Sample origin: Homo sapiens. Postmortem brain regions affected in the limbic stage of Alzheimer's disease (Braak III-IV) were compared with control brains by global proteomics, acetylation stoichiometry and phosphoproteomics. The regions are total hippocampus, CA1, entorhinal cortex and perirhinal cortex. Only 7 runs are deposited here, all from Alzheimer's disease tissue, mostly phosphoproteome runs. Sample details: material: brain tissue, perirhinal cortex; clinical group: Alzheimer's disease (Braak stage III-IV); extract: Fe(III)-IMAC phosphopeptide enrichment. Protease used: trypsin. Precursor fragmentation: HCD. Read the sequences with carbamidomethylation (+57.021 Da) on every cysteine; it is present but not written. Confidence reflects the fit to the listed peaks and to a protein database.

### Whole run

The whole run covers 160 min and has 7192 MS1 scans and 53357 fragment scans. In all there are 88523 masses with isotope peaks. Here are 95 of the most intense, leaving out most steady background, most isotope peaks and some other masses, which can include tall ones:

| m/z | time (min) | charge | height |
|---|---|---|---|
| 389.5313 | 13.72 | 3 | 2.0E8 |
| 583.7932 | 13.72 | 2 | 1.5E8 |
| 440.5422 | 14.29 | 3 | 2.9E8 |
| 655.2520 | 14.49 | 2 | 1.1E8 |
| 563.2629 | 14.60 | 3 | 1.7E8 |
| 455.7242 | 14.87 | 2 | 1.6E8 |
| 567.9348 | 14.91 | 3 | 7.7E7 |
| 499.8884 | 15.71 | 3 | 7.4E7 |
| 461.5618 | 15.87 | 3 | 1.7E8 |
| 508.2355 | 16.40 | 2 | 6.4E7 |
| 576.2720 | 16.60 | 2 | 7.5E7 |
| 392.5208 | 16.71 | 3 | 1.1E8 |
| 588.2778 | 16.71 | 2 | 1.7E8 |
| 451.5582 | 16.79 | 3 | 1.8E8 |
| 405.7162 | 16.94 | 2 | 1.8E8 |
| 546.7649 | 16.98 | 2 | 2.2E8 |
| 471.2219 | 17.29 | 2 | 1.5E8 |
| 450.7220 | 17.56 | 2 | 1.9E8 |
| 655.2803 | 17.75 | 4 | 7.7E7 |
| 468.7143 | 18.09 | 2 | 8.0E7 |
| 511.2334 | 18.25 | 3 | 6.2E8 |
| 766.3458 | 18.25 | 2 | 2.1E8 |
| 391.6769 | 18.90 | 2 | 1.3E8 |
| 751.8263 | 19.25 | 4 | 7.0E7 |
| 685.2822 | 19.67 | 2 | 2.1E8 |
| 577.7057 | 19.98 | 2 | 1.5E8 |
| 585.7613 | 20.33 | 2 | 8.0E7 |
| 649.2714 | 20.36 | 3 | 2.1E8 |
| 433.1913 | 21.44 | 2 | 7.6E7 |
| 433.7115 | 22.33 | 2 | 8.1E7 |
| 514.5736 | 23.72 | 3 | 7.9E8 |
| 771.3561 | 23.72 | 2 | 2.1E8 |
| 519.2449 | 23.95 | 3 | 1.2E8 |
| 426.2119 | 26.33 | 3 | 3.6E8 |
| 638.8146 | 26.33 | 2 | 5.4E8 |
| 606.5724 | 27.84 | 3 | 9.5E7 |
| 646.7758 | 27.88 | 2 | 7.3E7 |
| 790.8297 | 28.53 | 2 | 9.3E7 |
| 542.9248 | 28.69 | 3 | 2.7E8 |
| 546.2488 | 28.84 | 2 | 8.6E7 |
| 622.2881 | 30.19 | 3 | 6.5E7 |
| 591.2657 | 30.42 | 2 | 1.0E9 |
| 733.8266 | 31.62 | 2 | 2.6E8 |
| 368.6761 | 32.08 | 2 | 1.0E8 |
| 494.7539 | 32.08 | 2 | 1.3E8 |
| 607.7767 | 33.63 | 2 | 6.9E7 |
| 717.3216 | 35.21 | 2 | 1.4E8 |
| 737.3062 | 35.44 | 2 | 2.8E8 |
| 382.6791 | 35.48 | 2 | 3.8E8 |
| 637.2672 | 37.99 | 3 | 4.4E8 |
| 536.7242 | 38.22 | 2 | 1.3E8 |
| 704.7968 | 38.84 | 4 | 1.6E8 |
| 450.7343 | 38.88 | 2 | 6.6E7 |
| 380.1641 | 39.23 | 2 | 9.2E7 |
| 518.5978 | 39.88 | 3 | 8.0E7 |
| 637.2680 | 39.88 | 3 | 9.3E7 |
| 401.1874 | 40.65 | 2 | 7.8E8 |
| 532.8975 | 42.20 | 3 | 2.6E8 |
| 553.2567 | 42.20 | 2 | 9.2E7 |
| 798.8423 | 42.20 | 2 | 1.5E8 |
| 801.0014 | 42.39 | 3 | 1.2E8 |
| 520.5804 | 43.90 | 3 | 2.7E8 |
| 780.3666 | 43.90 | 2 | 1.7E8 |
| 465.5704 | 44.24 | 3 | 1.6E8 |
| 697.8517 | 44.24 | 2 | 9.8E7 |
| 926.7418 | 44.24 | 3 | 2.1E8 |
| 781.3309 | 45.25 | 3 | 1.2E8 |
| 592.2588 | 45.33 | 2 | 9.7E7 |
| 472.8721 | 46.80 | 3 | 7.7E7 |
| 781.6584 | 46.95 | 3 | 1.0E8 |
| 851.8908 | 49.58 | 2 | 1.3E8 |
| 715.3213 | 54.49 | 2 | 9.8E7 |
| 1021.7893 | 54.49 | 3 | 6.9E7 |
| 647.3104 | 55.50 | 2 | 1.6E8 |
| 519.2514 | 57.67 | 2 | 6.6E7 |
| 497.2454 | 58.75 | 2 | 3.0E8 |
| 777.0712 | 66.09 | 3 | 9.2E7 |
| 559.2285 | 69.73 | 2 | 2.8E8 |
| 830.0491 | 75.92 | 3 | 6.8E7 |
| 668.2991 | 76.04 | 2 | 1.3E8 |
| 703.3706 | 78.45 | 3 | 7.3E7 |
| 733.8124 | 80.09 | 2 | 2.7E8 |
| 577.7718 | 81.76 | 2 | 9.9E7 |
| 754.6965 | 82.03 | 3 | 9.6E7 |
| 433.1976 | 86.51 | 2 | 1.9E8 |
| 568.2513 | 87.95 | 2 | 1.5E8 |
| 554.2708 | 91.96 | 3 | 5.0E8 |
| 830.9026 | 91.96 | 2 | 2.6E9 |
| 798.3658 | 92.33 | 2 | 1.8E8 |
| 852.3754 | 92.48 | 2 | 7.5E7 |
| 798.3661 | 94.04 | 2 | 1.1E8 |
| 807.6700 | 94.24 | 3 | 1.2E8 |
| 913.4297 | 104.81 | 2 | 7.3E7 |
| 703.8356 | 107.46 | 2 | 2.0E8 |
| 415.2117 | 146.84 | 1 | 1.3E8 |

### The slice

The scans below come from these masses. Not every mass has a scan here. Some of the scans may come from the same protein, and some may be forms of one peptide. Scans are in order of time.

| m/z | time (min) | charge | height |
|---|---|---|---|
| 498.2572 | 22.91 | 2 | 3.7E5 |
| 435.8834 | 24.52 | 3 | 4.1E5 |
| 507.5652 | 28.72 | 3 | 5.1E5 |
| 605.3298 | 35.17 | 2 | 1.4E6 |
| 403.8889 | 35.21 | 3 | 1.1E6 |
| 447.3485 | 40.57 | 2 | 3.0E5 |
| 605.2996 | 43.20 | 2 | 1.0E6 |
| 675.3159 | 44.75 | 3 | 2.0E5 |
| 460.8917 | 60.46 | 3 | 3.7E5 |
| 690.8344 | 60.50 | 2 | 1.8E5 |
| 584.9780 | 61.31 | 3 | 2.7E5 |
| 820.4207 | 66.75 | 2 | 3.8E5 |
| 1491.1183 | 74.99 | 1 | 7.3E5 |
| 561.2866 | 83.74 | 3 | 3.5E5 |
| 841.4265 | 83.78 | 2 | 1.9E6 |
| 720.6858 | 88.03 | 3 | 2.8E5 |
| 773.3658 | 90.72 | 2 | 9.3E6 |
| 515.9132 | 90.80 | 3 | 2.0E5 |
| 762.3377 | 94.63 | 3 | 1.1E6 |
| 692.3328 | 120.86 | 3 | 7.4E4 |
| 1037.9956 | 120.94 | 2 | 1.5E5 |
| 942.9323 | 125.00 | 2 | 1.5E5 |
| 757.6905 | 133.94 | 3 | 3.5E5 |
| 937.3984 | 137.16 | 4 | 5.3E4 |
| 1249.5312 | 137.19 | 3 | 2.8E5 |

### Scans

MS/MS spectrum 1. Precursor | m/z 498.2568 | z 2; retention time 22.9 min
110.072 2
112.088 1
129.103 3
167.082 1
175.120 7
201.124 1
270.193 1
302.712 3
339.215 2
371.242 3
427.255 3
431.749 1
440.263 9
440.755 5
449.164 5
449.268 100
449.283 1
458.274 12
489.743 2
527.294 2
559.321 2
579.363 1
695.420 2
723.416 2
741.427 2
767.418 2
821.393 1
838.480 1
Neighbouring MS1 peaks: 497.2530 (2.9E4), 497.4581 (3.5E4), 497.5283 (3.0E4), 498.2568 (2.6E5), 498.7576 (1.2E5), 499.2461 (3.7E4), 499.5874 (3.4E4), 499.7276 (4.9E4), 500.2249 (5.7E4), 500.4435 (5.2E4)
Annotation: 175.120 -> y1 | 371.242 -> y3 | 458.274 -> y4 | 559.321 -> y5 | 270.193 -> b2 | 821.393 -> b7 | 741.427 -> y7-H3PO4 | 339.215 -> b3-H3PO4 | 440.263 -> b4-H3PO4 | 527.294 -> b5-H3PO4 | 723.416 -> b7-H3PO4 | 449.268 -> precursor-H3PO4++ | 489.743 -> precursor-NH3++ | 112.088 -> imm R-NH3
Interpretation: RLS[+79.9663]TSPVR
Confidence: 90%
Not ruled out: RLSTS[+79.9663]PVR [5%]
Too few site-determining ions to place the modification firmly.

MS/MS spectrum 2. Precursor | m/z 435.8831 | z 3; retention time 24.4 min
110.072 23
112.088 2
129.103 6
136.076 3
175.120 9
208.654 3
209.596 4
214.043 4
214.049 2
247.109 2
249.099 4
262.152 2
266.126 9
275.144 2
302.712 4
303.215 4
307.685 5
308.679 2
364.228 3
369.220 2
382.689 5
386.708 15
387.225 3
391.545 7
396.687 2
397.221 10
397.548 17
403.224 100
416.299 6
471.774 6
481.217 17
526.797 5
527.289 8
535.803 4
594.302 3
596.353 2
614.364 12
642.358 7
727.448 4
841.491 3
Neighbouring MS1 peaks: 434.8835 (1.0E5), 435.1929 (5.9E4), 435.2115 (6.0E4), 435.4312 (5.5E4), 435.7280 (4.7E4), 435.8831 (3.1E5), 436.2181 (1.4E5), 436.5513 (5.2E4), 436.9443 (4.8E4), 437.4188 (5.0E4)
Annotation: 175.120 -> y1 | 303.215 -> y2 | 416.299 -> y3 | 208.654 -> y3++ | 266.126 -> b2 | 481.217 -> b4 | 594.302 -> b5 | 614.364 -> y5-H3PO4 | 307.685 -> y5-H3PO4++ | 727.448 -> y6-H3PO4 | 364.228 -> y6-H3PO4++ | 841.491 -> y7-H3PO4 | 471.774 -> y8-H3PO4++ | 535.803 -> y9-H3PO4++ | 249.099 -> b2-NH3 | 396.687 -> b7-H3PO4++ | 403.224 -> precursor-H3PO4+++ | 110.072 -> imm H | 112.088 -> imm R-NH3
Interpretation: HQTNIS[+79.9663]ELKR
Confidence: 99%

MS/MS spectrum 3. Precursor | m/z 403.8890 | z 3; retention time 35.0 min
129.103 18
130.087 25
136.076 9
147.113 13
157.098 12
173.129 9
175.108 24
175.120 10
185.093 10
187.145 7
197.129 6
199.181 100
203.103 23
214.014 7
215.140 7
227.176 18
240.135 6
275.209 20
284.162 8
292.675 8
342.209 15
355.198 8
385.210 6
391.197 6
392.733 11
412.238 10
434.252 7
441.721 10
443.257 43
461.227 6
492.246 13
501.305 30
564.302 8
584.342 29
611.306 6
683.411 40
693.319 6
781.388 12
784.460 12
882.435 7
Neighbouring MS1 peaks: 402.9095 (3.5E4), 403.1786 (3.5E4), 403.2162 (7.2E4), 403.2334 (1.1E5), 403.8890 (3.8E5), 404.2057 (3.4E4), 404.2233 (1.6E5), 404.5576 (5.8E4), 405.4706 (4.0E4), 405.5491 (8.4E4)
Annotation: 147.113 -> y1 | 275.209 -> y2 | 501.305 -> y4 | 781.388 -> y6 | 391.197 -> y6++ | 882.435 -> y7 | 441.721 -> y7++ | 492.246 -> y8++ | 227.176 -> b2 | 129.103 -> y1-H2O | 130.087 -> y1-NH3 | 584.342 -> y5-H3PO4 | 292.675 -> y5-H3PO4++ | 683.411 -> y6-H3PO4 | 342.209 -> y6-H3PO4++ | 784.460 -> y7-H3PO4 | 392.733 -> y7-H3PO4++ | 443.257 -> y8-H3PO4++ | 199.181 -> a2 | 175.108 -> int TT-CO | 185.093 -> int TT-H2O | 187.145 -> int IT-CO | 197.129 -> int IT-H2O | 203.103 -> int TT | 215.140 -> int IT | 355.198 -> int PEK
Interpretation: LITTVT[+79.9663]PEKK
Confidence: 99%

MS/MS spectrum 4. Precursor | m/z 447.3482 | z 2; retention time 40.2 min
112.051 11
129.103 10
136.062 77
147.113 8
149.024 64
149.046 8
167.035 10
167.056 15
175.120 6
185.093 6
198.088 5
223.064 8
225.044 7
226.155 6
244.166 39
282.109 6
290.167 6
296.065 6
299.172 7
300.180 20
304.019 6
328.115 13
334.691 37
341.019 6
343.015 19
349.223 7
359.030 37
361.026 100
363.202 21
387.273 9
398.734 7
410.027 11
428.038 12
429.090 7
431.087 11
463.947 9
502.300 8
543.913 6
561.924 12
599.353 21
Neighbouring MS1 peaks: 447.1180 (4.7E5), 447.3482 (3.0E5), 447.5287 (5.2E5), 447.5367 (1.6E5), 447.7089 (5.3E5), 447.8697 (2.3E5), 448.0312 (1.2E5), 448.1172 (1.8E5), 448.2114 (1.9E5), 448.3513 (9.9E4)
Annotation: none
Interpretation: unidentified

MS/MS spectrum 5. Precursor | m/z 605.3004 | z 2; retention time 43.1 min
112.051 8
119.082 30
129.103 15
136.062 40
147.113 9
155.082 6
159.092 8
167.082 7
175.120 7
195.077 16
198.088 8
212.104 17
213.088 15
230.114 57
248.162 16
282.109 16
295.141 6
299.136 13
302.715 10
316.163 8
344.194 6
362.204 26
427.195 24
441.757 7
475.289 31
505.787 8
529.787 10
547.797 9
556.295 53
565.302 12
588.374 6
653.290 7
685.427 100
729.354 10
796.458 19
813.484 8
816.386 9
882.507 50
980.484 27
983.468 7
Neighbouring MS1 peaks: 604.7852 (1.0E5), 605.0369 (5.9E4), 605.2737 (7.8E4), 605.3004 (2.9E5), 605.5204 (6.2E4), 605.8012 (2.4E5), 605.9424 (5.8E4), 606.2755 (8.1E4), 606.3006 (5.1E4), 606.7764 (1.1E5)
Annotation: 147.113 -> y1 | 248.162 -> y2 | 362.204 -> y3 | 475.289 -> y4 | 588.374 -> y5 | 685.427 -> y6 | 813.484 -> y7 | 980.484 -> y8 | 230.114 -> b2 | 129.103 -> y1-H2O | 344.194 -> y3-H2O | 796.458 -> y7-NH3 | 882.507 -> y8-H3PO4 | 441.757 -> y8-H3PO4++ | 505.787 -> y9-H3PO4++ | 212.104 -> b2-H2O | 213.088 -> b2-NH3 | 299.136 -> b3-H3PO4 | 427.195 -> b4-H3PO4
Interpretation: TQS[+79.9663]QPILNTK
Confidence: 99%

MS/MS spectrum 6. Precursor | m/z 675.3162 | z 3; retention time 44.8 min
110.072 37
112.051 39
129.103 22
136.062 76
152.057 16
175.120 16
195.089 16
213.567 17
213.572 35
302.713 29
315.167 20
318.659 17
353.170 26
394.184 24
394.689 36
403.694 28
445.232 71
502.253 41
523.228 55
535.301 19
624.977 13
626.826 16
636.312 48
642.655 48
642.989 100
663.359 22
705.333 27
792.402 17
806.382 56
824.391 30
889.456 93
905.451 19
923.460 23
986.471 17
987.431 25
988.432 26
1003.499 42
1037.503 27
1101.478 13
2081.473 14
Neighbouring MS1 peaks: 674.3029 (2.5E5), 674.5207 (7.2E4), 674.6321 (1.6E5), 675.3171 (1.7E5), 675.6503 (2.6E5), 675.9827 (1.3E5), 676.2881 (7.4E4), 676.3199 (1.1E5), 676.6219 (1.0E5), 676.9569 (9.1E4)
Annotation: 175.120 -> y1 | 987.431 -> y7 | 1101.478 -> y8 | 195.089 -> b2 | 394.184 -> b5 | 523.228 -> b6 | 636.312 -> b7 | 318.659 -> b7++ | 824.391 -> b9 | 923.460 -> b10 | 1037.503 -> b11 | 535.301 -> y4-H3PO4 | 663.359 -> y5-H3PO4 | 792.402 -> y6-H3PO4 | 889.456 -> y7-H3PO4 | 445.232 -> y7-H3PO4++ | 1003.499 -> y8-H3PO4 | 502.253 -> y8-H3PO4++ | 705.333 -> b8-H2O | 353.170 -> b8-H2O++ | 806.382 -> b9-H2O | 403.694 -> b9-H2O++ | 905.451 -> b10-H2O | 642.655 -> precursor-H3PO4+++ | 315.167 -> int TVN | 110.072 -> imm H | 642.989 -> precursor-H3PO4+++ isotope | 988.432 -> y7 isotope
Interpretation: HGAGAEISTVNPEQYS[+79.9663]KR
Confidence: 99%

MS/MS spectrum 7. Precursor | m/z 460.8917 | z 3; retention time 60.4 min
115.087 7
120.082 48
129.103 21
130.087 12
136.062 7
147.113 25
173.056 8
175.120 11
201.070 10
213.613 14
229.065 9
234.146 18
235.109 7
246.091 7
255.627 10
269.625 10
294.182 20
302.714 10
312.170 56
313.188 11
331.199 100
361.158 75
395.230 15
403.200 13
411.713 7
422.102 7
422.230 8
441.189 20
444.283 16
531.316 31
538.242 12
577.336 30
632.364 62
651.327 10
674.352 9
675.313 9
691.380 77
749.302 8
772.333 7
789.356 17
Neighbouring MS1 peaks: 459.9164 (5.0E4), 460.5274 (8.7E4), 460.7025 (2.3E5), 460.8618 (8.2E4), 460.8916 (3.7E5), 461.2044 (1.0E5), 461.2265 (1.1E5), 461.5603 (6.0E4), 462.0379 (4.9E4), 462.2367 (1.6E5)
Annotation: 147.113 -> y1 | 234.146 -> y2 | 331.199 -> y3 | 444.283 -> y4 | 531.316 -> y5 | 632.364 -> y6 | 235.109 -> b2 | 749.302 -> b6 | 129.103 -> y1-H2O | 130.087 -> y1-NH3 | 313.188 -> y3-H2O | 441.189 -> b4-H3PO4 | 538.242 -> b5-H3PO4 | 269.625 -> b5-H3PO4++ | 651.327 -> b6-H3PO4 | 120.082 -> imm F
Interpretation: FSHS[+79.9663]PLTSLPSK
Confidence: 95%

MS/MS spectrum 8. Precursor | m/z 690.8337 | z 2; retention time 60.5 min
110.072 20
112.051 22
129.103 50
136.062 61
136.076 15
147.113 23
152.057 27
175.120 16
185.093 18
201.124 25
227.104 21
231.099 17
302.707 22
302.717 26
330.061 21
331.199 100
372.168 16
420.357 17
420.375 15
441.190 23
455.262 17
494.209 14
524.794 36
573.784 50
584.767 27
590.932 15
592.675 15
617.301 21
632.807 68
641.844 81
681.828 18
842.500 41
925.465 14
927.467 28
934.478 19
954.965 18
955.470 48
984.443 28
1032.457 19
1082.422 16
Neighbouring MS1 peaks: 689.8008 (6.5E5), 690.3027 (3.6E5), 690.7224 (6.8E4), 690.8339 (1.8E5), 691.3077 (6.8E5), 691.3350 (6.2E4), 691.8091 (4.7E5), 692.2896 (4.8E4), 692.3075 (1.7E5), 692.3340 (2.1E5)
Annotation: 147.113 -> y1 | 331.199 -> y3 | 842.500 -> y8 | 573.784 -> y10++ | 617.301 -> y11++ | 372.168 -> b3 | 129.103 -> y1-H2O | 524.794 -> y10-H3PO4++ | 441.190 -> b4-H3PO4 | 1032.457 -> b9-H2O | 641.844 -> precursor-H3PO4++ | 681.828 -> precursor-H2O++ | 110.072 -> imm H
Interpretation: FSHS[+79.9663]PLTSLPSK
Confidence: 99%

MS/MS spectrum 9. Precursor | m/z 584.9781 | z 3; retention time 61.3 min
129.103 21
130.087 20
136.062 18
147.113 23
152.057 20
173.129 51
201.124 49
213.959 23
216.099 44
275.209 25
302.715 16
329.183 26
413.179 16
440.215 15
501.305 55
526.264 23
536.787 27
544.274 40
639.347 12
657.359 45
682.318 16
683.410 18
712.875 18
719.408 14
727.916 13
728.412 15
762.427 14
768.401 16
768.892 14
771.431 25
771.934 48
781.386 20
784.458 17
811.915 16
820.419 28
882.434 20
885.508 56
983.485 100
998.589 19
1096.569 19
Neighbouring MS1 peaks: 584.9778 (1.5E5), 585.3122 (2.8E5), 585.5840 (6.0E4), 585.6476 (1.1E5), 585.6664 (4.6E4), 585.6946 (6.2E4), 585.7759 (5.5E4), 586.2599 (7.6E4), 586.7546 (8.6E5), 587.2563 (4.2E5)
Compared with scan 3, this peptide measures about 543.27 Da heavier. Shared peaks include scan 3's y1, y2, y4, y6 and y7.
Annotation: 147.113 -> y1 | 275.209 -> y2 | 501.305 -> y4 | 682.318 -> y5 | 781.386 -> y6 | 882.434 -> y7 | 983.485 -> y8 | 1096.569 -> y9 | 712.875 -> y12++ | 820.419 -> y14++ | 201.124 -> b2 | 329.183 -> b3 | 544.274 -> b5 | 657.359 -> b6 | 129.103 -> y1-H2O | 130.087 -> y1-NH3 | 683.410 -> y6-H3PO4 | 784.458 -> y7-H3PO4 | 885.508 -> y8-H3PO4 | 998.589 -> y9-H3PO4 | 727.916 -> y13-H3PO4++ | 771.431 -> y14-H3PO4++ | 811.915 -> y14-NH3++ | 526.264 -> b5-H2O | 639.347 -> b6-H2O | 173.129 -> a2 | 216.099 -> int SQ | 728.412 -> y13-H3PO4++ isotope
Interpretation: ISQTNLITTVT[+79.9663]PEKK
Confidence: 99%

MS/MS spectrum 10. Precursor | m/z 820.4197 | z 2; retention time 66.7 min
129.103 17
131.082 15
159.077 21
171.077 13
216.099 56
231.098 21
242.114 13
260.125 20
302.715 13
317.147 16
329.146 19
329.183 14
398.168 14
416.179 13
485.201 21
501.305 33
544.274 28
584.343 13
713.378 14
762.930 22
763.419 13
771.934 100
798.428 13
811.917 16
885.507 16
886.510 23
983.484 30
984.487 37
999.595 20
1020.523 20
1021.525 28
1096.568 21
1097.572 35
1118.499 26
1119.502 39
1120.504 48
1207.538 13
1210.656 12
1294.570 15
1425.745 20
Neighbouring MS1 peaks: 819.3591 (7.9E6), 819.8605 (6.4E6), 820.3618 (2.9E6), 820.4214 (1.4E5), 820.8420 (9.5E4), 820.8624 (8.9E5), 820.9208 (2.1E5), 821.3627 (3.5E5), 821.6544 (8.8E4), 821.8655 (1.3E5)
Compared with scan 9, this peptide measures about 113.09 Da lighter. The peaks in common include scan 9's y4, y8 and y9. Shifted by that mass: that scan's b3 to 216.099 (b2 here), b6 to 544.274 (b5 here).
Annotation: 501.305 -> y4 | 983.484 -> y8 | 1096.568 -> y9 | 216.099 -> b2 | 317.147 -> b3 | 544.274 -> b5 | 129.103 -> y1-H2O | 584.343 -> y5-H3PO4 | 885.507 -> y8-H3PO4 | 329.183 -> int TNL | 984.487 -> y8 isotope
Interpretation: SQTNLITTVT[+79.9663]PEKK
Confidence: 85%

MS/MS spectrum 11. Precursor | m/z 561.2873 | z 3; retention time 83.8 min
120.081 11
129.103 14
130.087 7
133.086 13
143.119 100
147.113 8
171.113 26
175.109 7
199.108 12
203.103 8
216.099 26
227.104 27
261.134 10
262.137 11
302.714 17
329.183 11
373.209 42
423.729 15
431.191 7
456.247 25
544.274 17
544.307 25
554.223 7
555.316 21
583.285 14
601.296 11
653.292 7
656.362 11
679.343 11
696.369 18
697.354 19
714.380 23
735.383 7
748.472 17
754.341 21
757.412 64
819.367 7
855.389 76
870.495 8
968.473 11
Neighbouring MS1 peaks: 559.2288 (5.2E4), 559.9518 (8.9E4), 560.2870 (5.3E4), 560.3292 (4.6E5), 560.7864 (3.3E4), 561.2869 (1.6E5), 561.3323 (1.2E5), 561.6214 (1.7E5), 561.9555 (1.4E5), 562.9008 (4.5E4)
Annotation: 147.113 -> y1 | 373.209 -> y3 | 554.223 -> y4 | 653.292 -> y5 | 754.341 -> y6 | 855.389 -> y7 | 968.473 -> y8 | 171.113 -> b2 | 601.296 -> b6 | 714.380 -> b7 | 129.103 -> y1-H2O | 130.087 -> y1-NH3 | 456.247 -> y4-H3PO4 | 555.316 -> y5-H3PO4 | 656.362 -> y6-H3PO4 | 757.412 -> y7-H3PO4 | 870.495 -> y8-H3PO4 | 583.285 -> b6-H2O | 696.369 -> b7-H2O | 697.354 -> b7-NH3 | 143.119 -> a2 | 175.109 -> int TT-CO | 199.108 -> int PE-CO | 203.103 -> int TT | 216.099 -> int SQ | 227.104 -> int PE | 329.183 -> int ISQ | 431.191 -> int SQTN
Interpretation: GISQTNLITTVT[+79.9663]PEK
Confidence: 99%

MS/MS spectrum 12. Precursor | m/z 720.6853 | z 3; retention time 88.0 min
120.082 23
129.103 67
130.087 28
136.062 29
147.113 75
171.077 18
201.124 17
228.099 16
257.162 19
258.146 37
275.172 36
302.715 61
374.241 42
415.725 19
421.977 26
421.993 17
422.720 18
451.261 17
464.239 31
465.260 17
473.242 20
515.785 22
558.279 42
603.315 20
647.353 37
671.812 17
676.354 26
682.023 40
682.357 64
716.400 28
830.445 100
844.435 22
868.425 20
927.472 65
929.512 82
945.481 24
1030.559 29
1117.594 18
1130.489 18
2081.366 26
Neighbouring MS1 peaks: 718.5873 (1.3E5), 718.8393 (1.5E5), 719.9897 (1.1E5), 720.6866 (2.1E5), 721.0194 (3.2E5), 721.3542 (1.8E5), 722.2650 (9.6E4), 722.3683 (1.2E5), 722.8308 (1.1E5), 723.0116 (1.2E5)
Annotation: 147.113 -> y1 | 275.172 -> y2 | 374.241 -> y3 | 647.353 -> y5 | 1130.489 -> y9 | 603.315 -> b5 | 716.400 -> b6 | 830.445 -> b8 | 415.725 -> b8++ | 929.512 -> b9 | 465.260 -> b9++ | 1030.559 -> b10 | 515.785 -> b10++ | 1117.594 -> b11 | 129.103 -> y1-H2O | 130.087 -> y1-NH3 | 257.162 -> y2-H2O | 258.146 -> y2-NH3 | 844.435 -> y7-H3PO4 | 422.720 -> y7-H3PO4++ | 945.481 -> y8-H3PO4 | 473.242 -> y8-H3PO4++ | 201.124 -> int VT | 120.082 -> imm F
Interpretation: KPTEFIGGVTSTS[+79.9663]QSWVQK
Confidence: 98%

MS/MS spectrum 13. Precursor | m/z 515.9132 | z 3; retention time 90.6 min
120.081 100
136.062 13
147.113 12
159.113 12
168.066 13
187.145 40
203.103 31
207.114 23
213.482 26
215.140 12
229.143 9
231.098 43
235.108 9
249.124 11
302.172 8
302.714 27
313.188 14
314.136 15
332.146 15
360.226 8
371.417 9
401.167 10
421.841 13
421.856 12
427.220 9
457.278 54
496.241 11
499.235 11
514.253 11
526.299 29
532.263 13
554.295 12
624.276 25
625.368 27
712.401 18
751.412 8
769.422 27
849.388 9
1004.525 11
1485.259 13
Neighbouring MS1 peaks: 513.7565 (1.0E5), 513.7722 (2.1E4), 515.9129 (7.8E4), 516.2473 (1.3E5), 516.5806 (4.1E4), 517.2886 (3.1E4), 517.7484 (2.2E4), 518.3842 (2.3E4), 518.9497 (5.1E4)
Annotation: 147.113 -> y1 | 360.226 -> y4 | 457.278 -> y5 | 229.143 -> y5++ | 624.276 -> y6 | 231.098 -> b2 | 332.146 -> b3 | 532.263 -> b5 | 526.299 -> y6-H3PO4 | 625.368 -> y7-H3PO4 | 313.188 -> y7-H3PO4++ | 712.401 -> y8-H3PO4 | 769.422 -> y9-H3PO4 | 849.388 -> y9-H2O | 314.136 -> b3-H2O | 427.220 -> b4-H2O | 514.253 -> b5-H2O | 203.103 -> a2 | 187.145 -> int TI-CO | 207.114 -> int SF-CO | 215.140 -> int TI | 235.108 -> int SF | 302.172 -> int TIS | 120.081 -> imm F
Interpretation: TETISFGSVS[+79.9663]PGGVK
Confidence: 99%

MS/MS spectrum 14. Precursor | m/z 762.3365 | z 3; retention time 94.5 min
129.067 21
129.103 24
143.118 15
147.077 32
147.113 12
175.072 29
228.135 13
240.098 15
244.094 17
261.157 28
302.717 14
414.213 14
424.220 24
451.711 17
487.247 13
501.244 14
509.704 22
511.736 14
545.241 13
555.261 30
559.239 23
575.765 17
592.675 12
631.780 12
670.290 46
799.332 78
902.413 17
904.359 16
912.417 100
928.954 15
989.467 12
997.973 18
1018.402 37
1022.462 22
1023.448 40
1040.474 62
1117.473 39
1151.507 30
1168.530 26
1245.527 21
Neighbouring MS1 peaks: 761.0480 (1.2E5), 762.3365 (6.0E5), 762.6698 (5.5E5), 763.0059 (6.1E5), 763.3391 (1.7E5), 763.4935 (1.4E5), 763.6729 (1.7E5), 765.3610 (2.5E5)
Annotation: 147.113 -> y1 | 261.157 -> y2 | 424.220 -> y3 | 555.261 -> y4 | 670.290 -> y5 | 799.332 -> y6 | 912.417 -> y7 | 1040.474 -> y8 | 1168.530 -> y9 | 928.954 -> y15++ | 175.072 -> b2 | 904.359 -> b8 | 1018.402 -> b9 | 509.704 -> b9++ | 1117.473 -> b10 | 559.239 -> b10++ | 1245.527 -> b11 | 129.103 -> y1-H2O | 1022.462 -> y8-H2O | 1023.448 -> y8-NH3 | 511.736 -> y8-H2O++ | 1151.507 -> y9-NH3 | 575.765 -> y9-H2O++ | 244.094 -> b3-H2O | 147.077 -> a2 | 228.135 -> int LN
Interpretation: SSSS[+79.9663]PQHLNVQQLEDMYNK
Confidence: 60%
Not ruled out: SSS[+79.9663]SPQHLNVQQLEDMYNK [30%]
Too few site-determining ions to place the modification firmly.

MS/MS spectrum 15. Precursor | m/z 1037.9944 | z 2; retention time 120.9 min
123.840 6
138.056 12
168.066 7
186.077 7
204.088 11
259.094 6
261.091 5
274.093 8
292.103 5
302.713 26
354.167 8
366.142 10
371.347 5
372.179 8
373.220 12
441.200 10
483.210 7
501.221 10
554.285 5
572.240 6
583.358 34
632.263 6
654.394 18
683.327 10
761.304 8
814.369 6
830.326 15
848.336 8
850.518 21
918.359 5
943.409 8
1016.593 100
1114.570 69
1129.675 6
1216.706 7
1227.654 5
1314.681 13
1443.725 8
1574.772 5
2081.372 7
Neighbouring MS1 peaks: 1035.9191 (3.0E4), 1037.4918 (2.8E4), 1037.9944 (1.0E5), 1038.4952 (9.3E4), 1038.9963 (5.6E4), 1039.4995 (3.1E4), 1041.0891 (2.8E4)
Annotation: 373.220 -> y3 | 583.358 -> y5 | 654.394 -> y6 | 850.518 -> y8 | 1114.570 -> y10 | 1227.654 -> y11 | 1314.681 -> y12 | 1443.725 -> y13 | 1574.772 -> y14 | 259.094 -> b2 | 372.179 -> b3 | 501.221 -> b4 | 632.263 -> b5 | 761.304 -> b6 | 848.336 -> b7 | 1016.593 -> y10-H3PO4 | 1129.675 -> y11-H3PO4 | 1216.706 -> y12-H3PO4 | 354.167 -> b3-H2O | 483.210 -> b4-H2O | 830.326 -> b7-H2O | 943.409 -> b8-H2O | 261.091 -> int EM
Interpretation: EELEMESIPS[+79.9663]PVAPLPTR
Confidence: 99%

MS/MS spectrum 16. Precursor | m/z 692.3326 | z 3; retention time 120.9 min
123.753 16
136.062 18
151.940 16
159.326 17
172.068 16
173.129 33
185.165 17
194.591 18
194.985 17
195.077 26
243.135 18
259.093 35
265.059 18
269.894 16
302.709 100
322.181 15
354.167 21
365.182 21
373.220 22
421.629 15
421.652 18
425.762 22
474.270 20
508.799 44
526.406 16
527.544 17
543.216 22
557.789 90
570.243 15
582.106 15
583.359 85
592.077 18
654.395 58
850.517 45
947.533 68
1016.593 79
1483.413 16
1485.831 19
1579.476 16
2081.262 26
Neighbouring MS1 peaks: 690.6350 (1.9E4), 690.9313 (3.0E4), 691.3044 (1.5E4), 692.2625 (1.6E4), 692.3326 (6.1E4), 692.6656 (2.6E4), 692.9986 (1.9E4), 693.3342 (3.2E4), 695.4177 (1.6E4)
The same neutral mass as scan 15, at another charge and at about the same time. Recurring here: that scan's b2, y3, y5, y6 and y8.
Annotation: 373.220 -> y3 | 583.359 -> y5 | 654.395 -> y6 | 850.517 -> y8 | 425.762 -> y8++ | 557.789 -> y10++ | 259.093 -> b2 | 1016.593 -> y10-H3PO4 | 508.799 -> y10-H3PO4++ | 354.167 -> b3-H2O | 243.135 -> int EL | 265.059 -> int PS[+79.9663]
Interpretation: EELEMESIPS[+79.9663]PVAPLPTR
Confidence: 90%

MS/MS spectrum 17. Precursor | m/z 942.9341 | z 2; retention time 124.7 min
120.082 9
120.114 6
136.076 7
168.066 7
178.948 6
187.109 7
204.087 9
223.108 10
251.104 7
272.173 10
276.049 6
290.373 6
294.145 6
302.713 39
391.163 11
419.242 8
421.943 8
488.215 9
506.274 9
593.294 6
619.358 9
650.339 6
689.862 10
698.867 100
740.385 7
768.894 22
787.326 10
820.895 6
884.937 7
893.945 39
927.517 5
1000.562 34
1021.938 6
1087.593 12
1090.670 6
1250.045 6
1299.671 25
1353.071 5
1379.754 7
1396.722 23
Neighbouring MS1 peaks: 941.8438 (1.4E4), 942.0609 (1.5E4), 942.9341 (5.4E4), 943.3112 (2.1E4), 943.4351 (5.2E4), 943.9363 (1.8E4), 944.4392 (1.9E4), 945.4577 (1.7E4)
Annotation: 272.173 -> y2 | 419.242 -> y3 | 506.274 -> y4 | 619.358 -> y5 | 1000.562 -> y9 | 1087.593 -> y10 | 1299.671 -> y12 | 650.339 -> y12++ | 1396.722 -> y13 | 698.867 -> y13++ | 251.104 -> b2 | 689.862 -> y13-H2O++ | 740.385 -> y14-H3PO4++ | 768.894 -> y15-H3PO4++ | 391.163 -> b4-H3PO4 | 488.215 -> b5-H3PO4 | 787.326 -> b8-H3PO4 | 223.108 -> a2 | 893.945 -> precursor-H3PO4++ | 120.082 -> imm F | 136.076 -> imm Y
Interpretation: SYGT[+79.9663]PPDSPGNLLSFPR
Confidence: 99%

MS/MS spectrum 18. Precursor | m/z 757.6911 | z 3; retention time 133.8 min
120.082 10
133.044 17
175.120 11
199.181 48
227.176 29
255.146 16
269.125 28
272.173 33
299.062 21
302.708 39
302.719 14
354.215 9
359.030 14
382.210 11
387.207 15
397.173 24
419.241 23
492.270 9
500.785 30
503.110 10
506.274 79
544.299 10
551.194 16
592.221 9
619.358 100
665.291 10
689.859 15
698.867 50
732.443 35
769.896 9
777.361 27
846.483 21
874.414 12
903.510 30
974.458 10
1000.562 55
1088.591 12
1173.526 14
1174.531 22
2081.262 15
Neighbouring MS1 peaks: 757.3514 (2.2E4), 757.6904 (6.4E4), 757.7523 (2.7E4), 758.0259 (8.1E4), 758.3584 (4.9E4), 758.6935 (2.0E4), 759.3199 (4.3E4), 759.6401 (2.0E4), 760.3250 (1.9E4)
Against scan 17, the neutral mass is about 386.20 Da heavier. The peaks in common include scan 17's y2, y3, y4, y5, y9 and y13++.
Annotation: 175.120 -> y1 | 272.173 -> y2 | 419.241 -> y3 | 506.274 -> y4 | 619.358 -> y5 | 732.443 -> y6 | 846.483 -> y7 | 903.510 -> y8 | 1000.562 -> y9 | 500.785 -> y9++ | 544.299 -> y10++ | 698.867 -> y13++ | 227.176 -> b2 | 387.207 -> b3 | 255.146 -> y2-NH3 | 492.270 -> y9-NH3++ | 689.859 -> y13-H2O++ | 777.361 -> b7-H3PO4 | 874.414 -> b8-H3PO4 | 1173.526 -> b11-H3PO4 | 199.181 -> a2 | 269.125 -> int PGN | 382.210 -> int PGNL | 397.173 -> int PPDS | 120.082 -> imm F | 133.044 -> imm C(cam)
Interpretation: LLCSYGT[+79.9663]PPDSPGNLLSFPR
Confidence: 70%
Not ruled out: LLCS[+79.9663]YGTPPDSPGNLLSFPR [30%]
Too few site-determining ions to place the modification firmly.

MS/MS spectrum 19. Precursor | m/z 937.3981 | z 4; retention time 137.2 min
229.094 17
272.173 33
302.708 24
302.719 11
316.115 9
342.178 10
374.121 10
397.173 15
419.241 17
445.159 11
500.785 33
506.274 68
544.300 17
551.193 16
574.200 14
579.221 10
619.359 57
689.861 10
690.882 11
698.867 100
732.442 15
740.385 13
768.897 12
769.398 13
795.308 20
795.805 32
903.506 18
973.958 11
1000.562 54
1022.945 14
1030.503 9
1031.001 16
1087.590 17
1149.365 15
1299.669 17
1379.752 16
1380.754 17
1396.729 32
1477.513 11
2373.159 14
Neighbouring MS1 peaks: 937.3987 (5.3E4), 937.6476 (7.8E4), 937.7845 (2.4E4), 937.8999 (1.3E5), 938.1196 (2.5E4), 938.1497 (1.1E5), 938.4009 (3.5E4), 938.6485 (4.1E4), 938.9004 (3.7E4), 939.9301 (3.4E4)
Against scan 17, the neutral mass is about 1861.71 Da heavier. Recurring here: that scan's y3, y4, y5, y9, y10, y12, y13 and y13++.
Annotation: 272.173 -> y2 | 419.241 -> y3 | 506.274 -> y4 | 619.359 -> y5 | 732.442 -> y6 | 903.506 -> y8 | 1000.562 -> y9 | 500.785 -> y9++ | 1087.590 -> y10 | 544.300 -> y10++ | 1299.669 -> y12 | 1396.729 -> y13 | 698.867 -> y13++ | 1022.945 -> y18++ | 316.115 -> b3 | 445.159 -> b4 | 574.200 -> b5 | 1149.365 -> b10 | 689.861 -> y13-H2O++ | 740.385 -> y14-H3PO4++ | 768.897 -> y15-H3PO4++ | 973.958 -> y18-H3PO4++ | 1030.503 -> y19-H3PO4++ | 229.094 -> int GGN | 342.178 -> int GGNL | 374.121 -> int EDE | 397.173 -> int PPDS | 769.398 -> y15-H3PO4++ isotope | 1031.001 -> y19-H3PO4++ isotope
Interpretation: AEDEECENDGVGGNLLCSYGT[+79.9663]PPDSPGNLLSFPR
Confidence: 98%

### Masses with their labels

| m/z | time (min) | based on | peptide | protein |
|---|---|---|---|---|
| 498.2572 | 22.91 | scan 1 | RLS[+79.9663]TSPVR (site uncertain) | EPB41L3 |
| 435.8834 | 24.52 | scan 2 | HQTNIS[+79.9663]ELKR | EPB41L3 |
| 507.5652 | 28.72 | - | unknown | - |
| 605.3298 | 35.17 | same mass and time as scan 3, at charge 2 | LITTVT[+79.9663]PEKK | EPB41L3 |
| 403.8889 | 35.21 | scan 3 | LITTVT[+79.9663]PEKK | EPB41L3 |
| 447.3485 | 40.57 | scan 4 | unknown | - |
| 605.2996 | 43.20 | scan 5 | TQS[+79.9663]QPILNTK | KCNB1 |
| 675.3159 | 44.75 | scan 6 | HGAGAEISTVNPEQYS[+79.9663]KR | PIP4K2B (or a close relative) |
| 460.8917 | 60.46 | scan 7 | FSHS[+79.9663]PLTSLPSK | KCNB1 |
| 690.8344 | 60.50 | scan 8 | FSHS[+79.9663]PLTSLPSK | KCNB1 |
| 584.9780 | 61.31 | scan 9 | ISQTNLITTVT[+79.9663]PEKK | EPB41L3 |
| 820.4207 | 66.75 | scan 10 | SQTNLITTVT[+79.9663]PEKK | EPB41L3 |
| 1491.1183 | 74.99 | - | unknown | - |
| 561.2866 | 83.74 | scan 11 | GISQTNLITTVT[+79.9663]PEK | EPB41L3 |
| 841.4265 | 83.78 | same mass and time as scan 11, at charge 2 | GISQTNLITTVT[+79.9663]PEK | EPB41L3 |
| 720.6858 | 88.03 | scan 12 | KPTEFIGGVTSTS[+79.9663]QSWVQK | EPB41L3 |
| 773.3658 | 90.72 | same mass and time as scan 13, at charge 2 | TETISFGSVS[+79.9663]PGGVK | EPB41L3 |
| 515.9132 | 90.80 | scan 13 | TETISFGSVS[+79.9663]PGGVK | EPB41L3 |
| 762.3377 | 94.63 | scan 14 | SSSS[+79.9663]PQHLNVQQLEDMYNK (site uncertain) | KCNB1 |
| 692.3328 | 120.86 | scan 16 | EELEMESIPS[+79.9663]PVAPLPTR | KCNB1 |
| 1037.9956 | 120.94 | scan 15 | EELEMESIPS[+79.9663]PVAPLPTR | KCNB1 |
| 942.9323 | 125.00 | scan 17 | SYGT[+79.9663]PPDSPGNLLSFPR | PIP4K2B |
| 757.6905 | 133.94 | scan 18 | LLCSYGT[+79.9663]PPDSPGNLLSFPR (site uncertain) | PIP4K2B |
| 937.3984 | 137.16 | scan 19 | AEDEECENDGVGGNLLCSYGT[+79.9663]PPDSPGNLLSFPR | PIP4K2B |
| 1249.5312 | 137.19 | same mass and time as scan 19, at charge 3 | AEDEECENDGVGGNLLCSYGT[+79.9663]PPDSPGNLLSFPR | PIP4K2B |

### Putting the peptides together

- Scans 1, 2, 3, 9, 10, 11, 12 and 13: 8 peptides of Band 4.1-like protein 3 (EPB41L3, Q9Y2J2). These scans cover residues 458-473, 731-740, 758-765, 807-825 and 953-967 of its 1087 residues.
- Scans 5, 7, 8, 14, 15 and 16: 4 peptides of Potassium voltage-gated channel subfamily B member 1 (KCNB1, Q14721). These scans cover residues 517-535, 539-548, 558-575 and 604-615 of its 858 residues.
- Scans 6, 17, 18 and 19: 4 peptides of Phosphatidylinositol 5-phosphate 4-kinase type-2 beta (PIP4K2B, P78356). These scans cover residues 302-335 and 389-406 of its 416 residues. 1 of the peptides could also come from a close relative.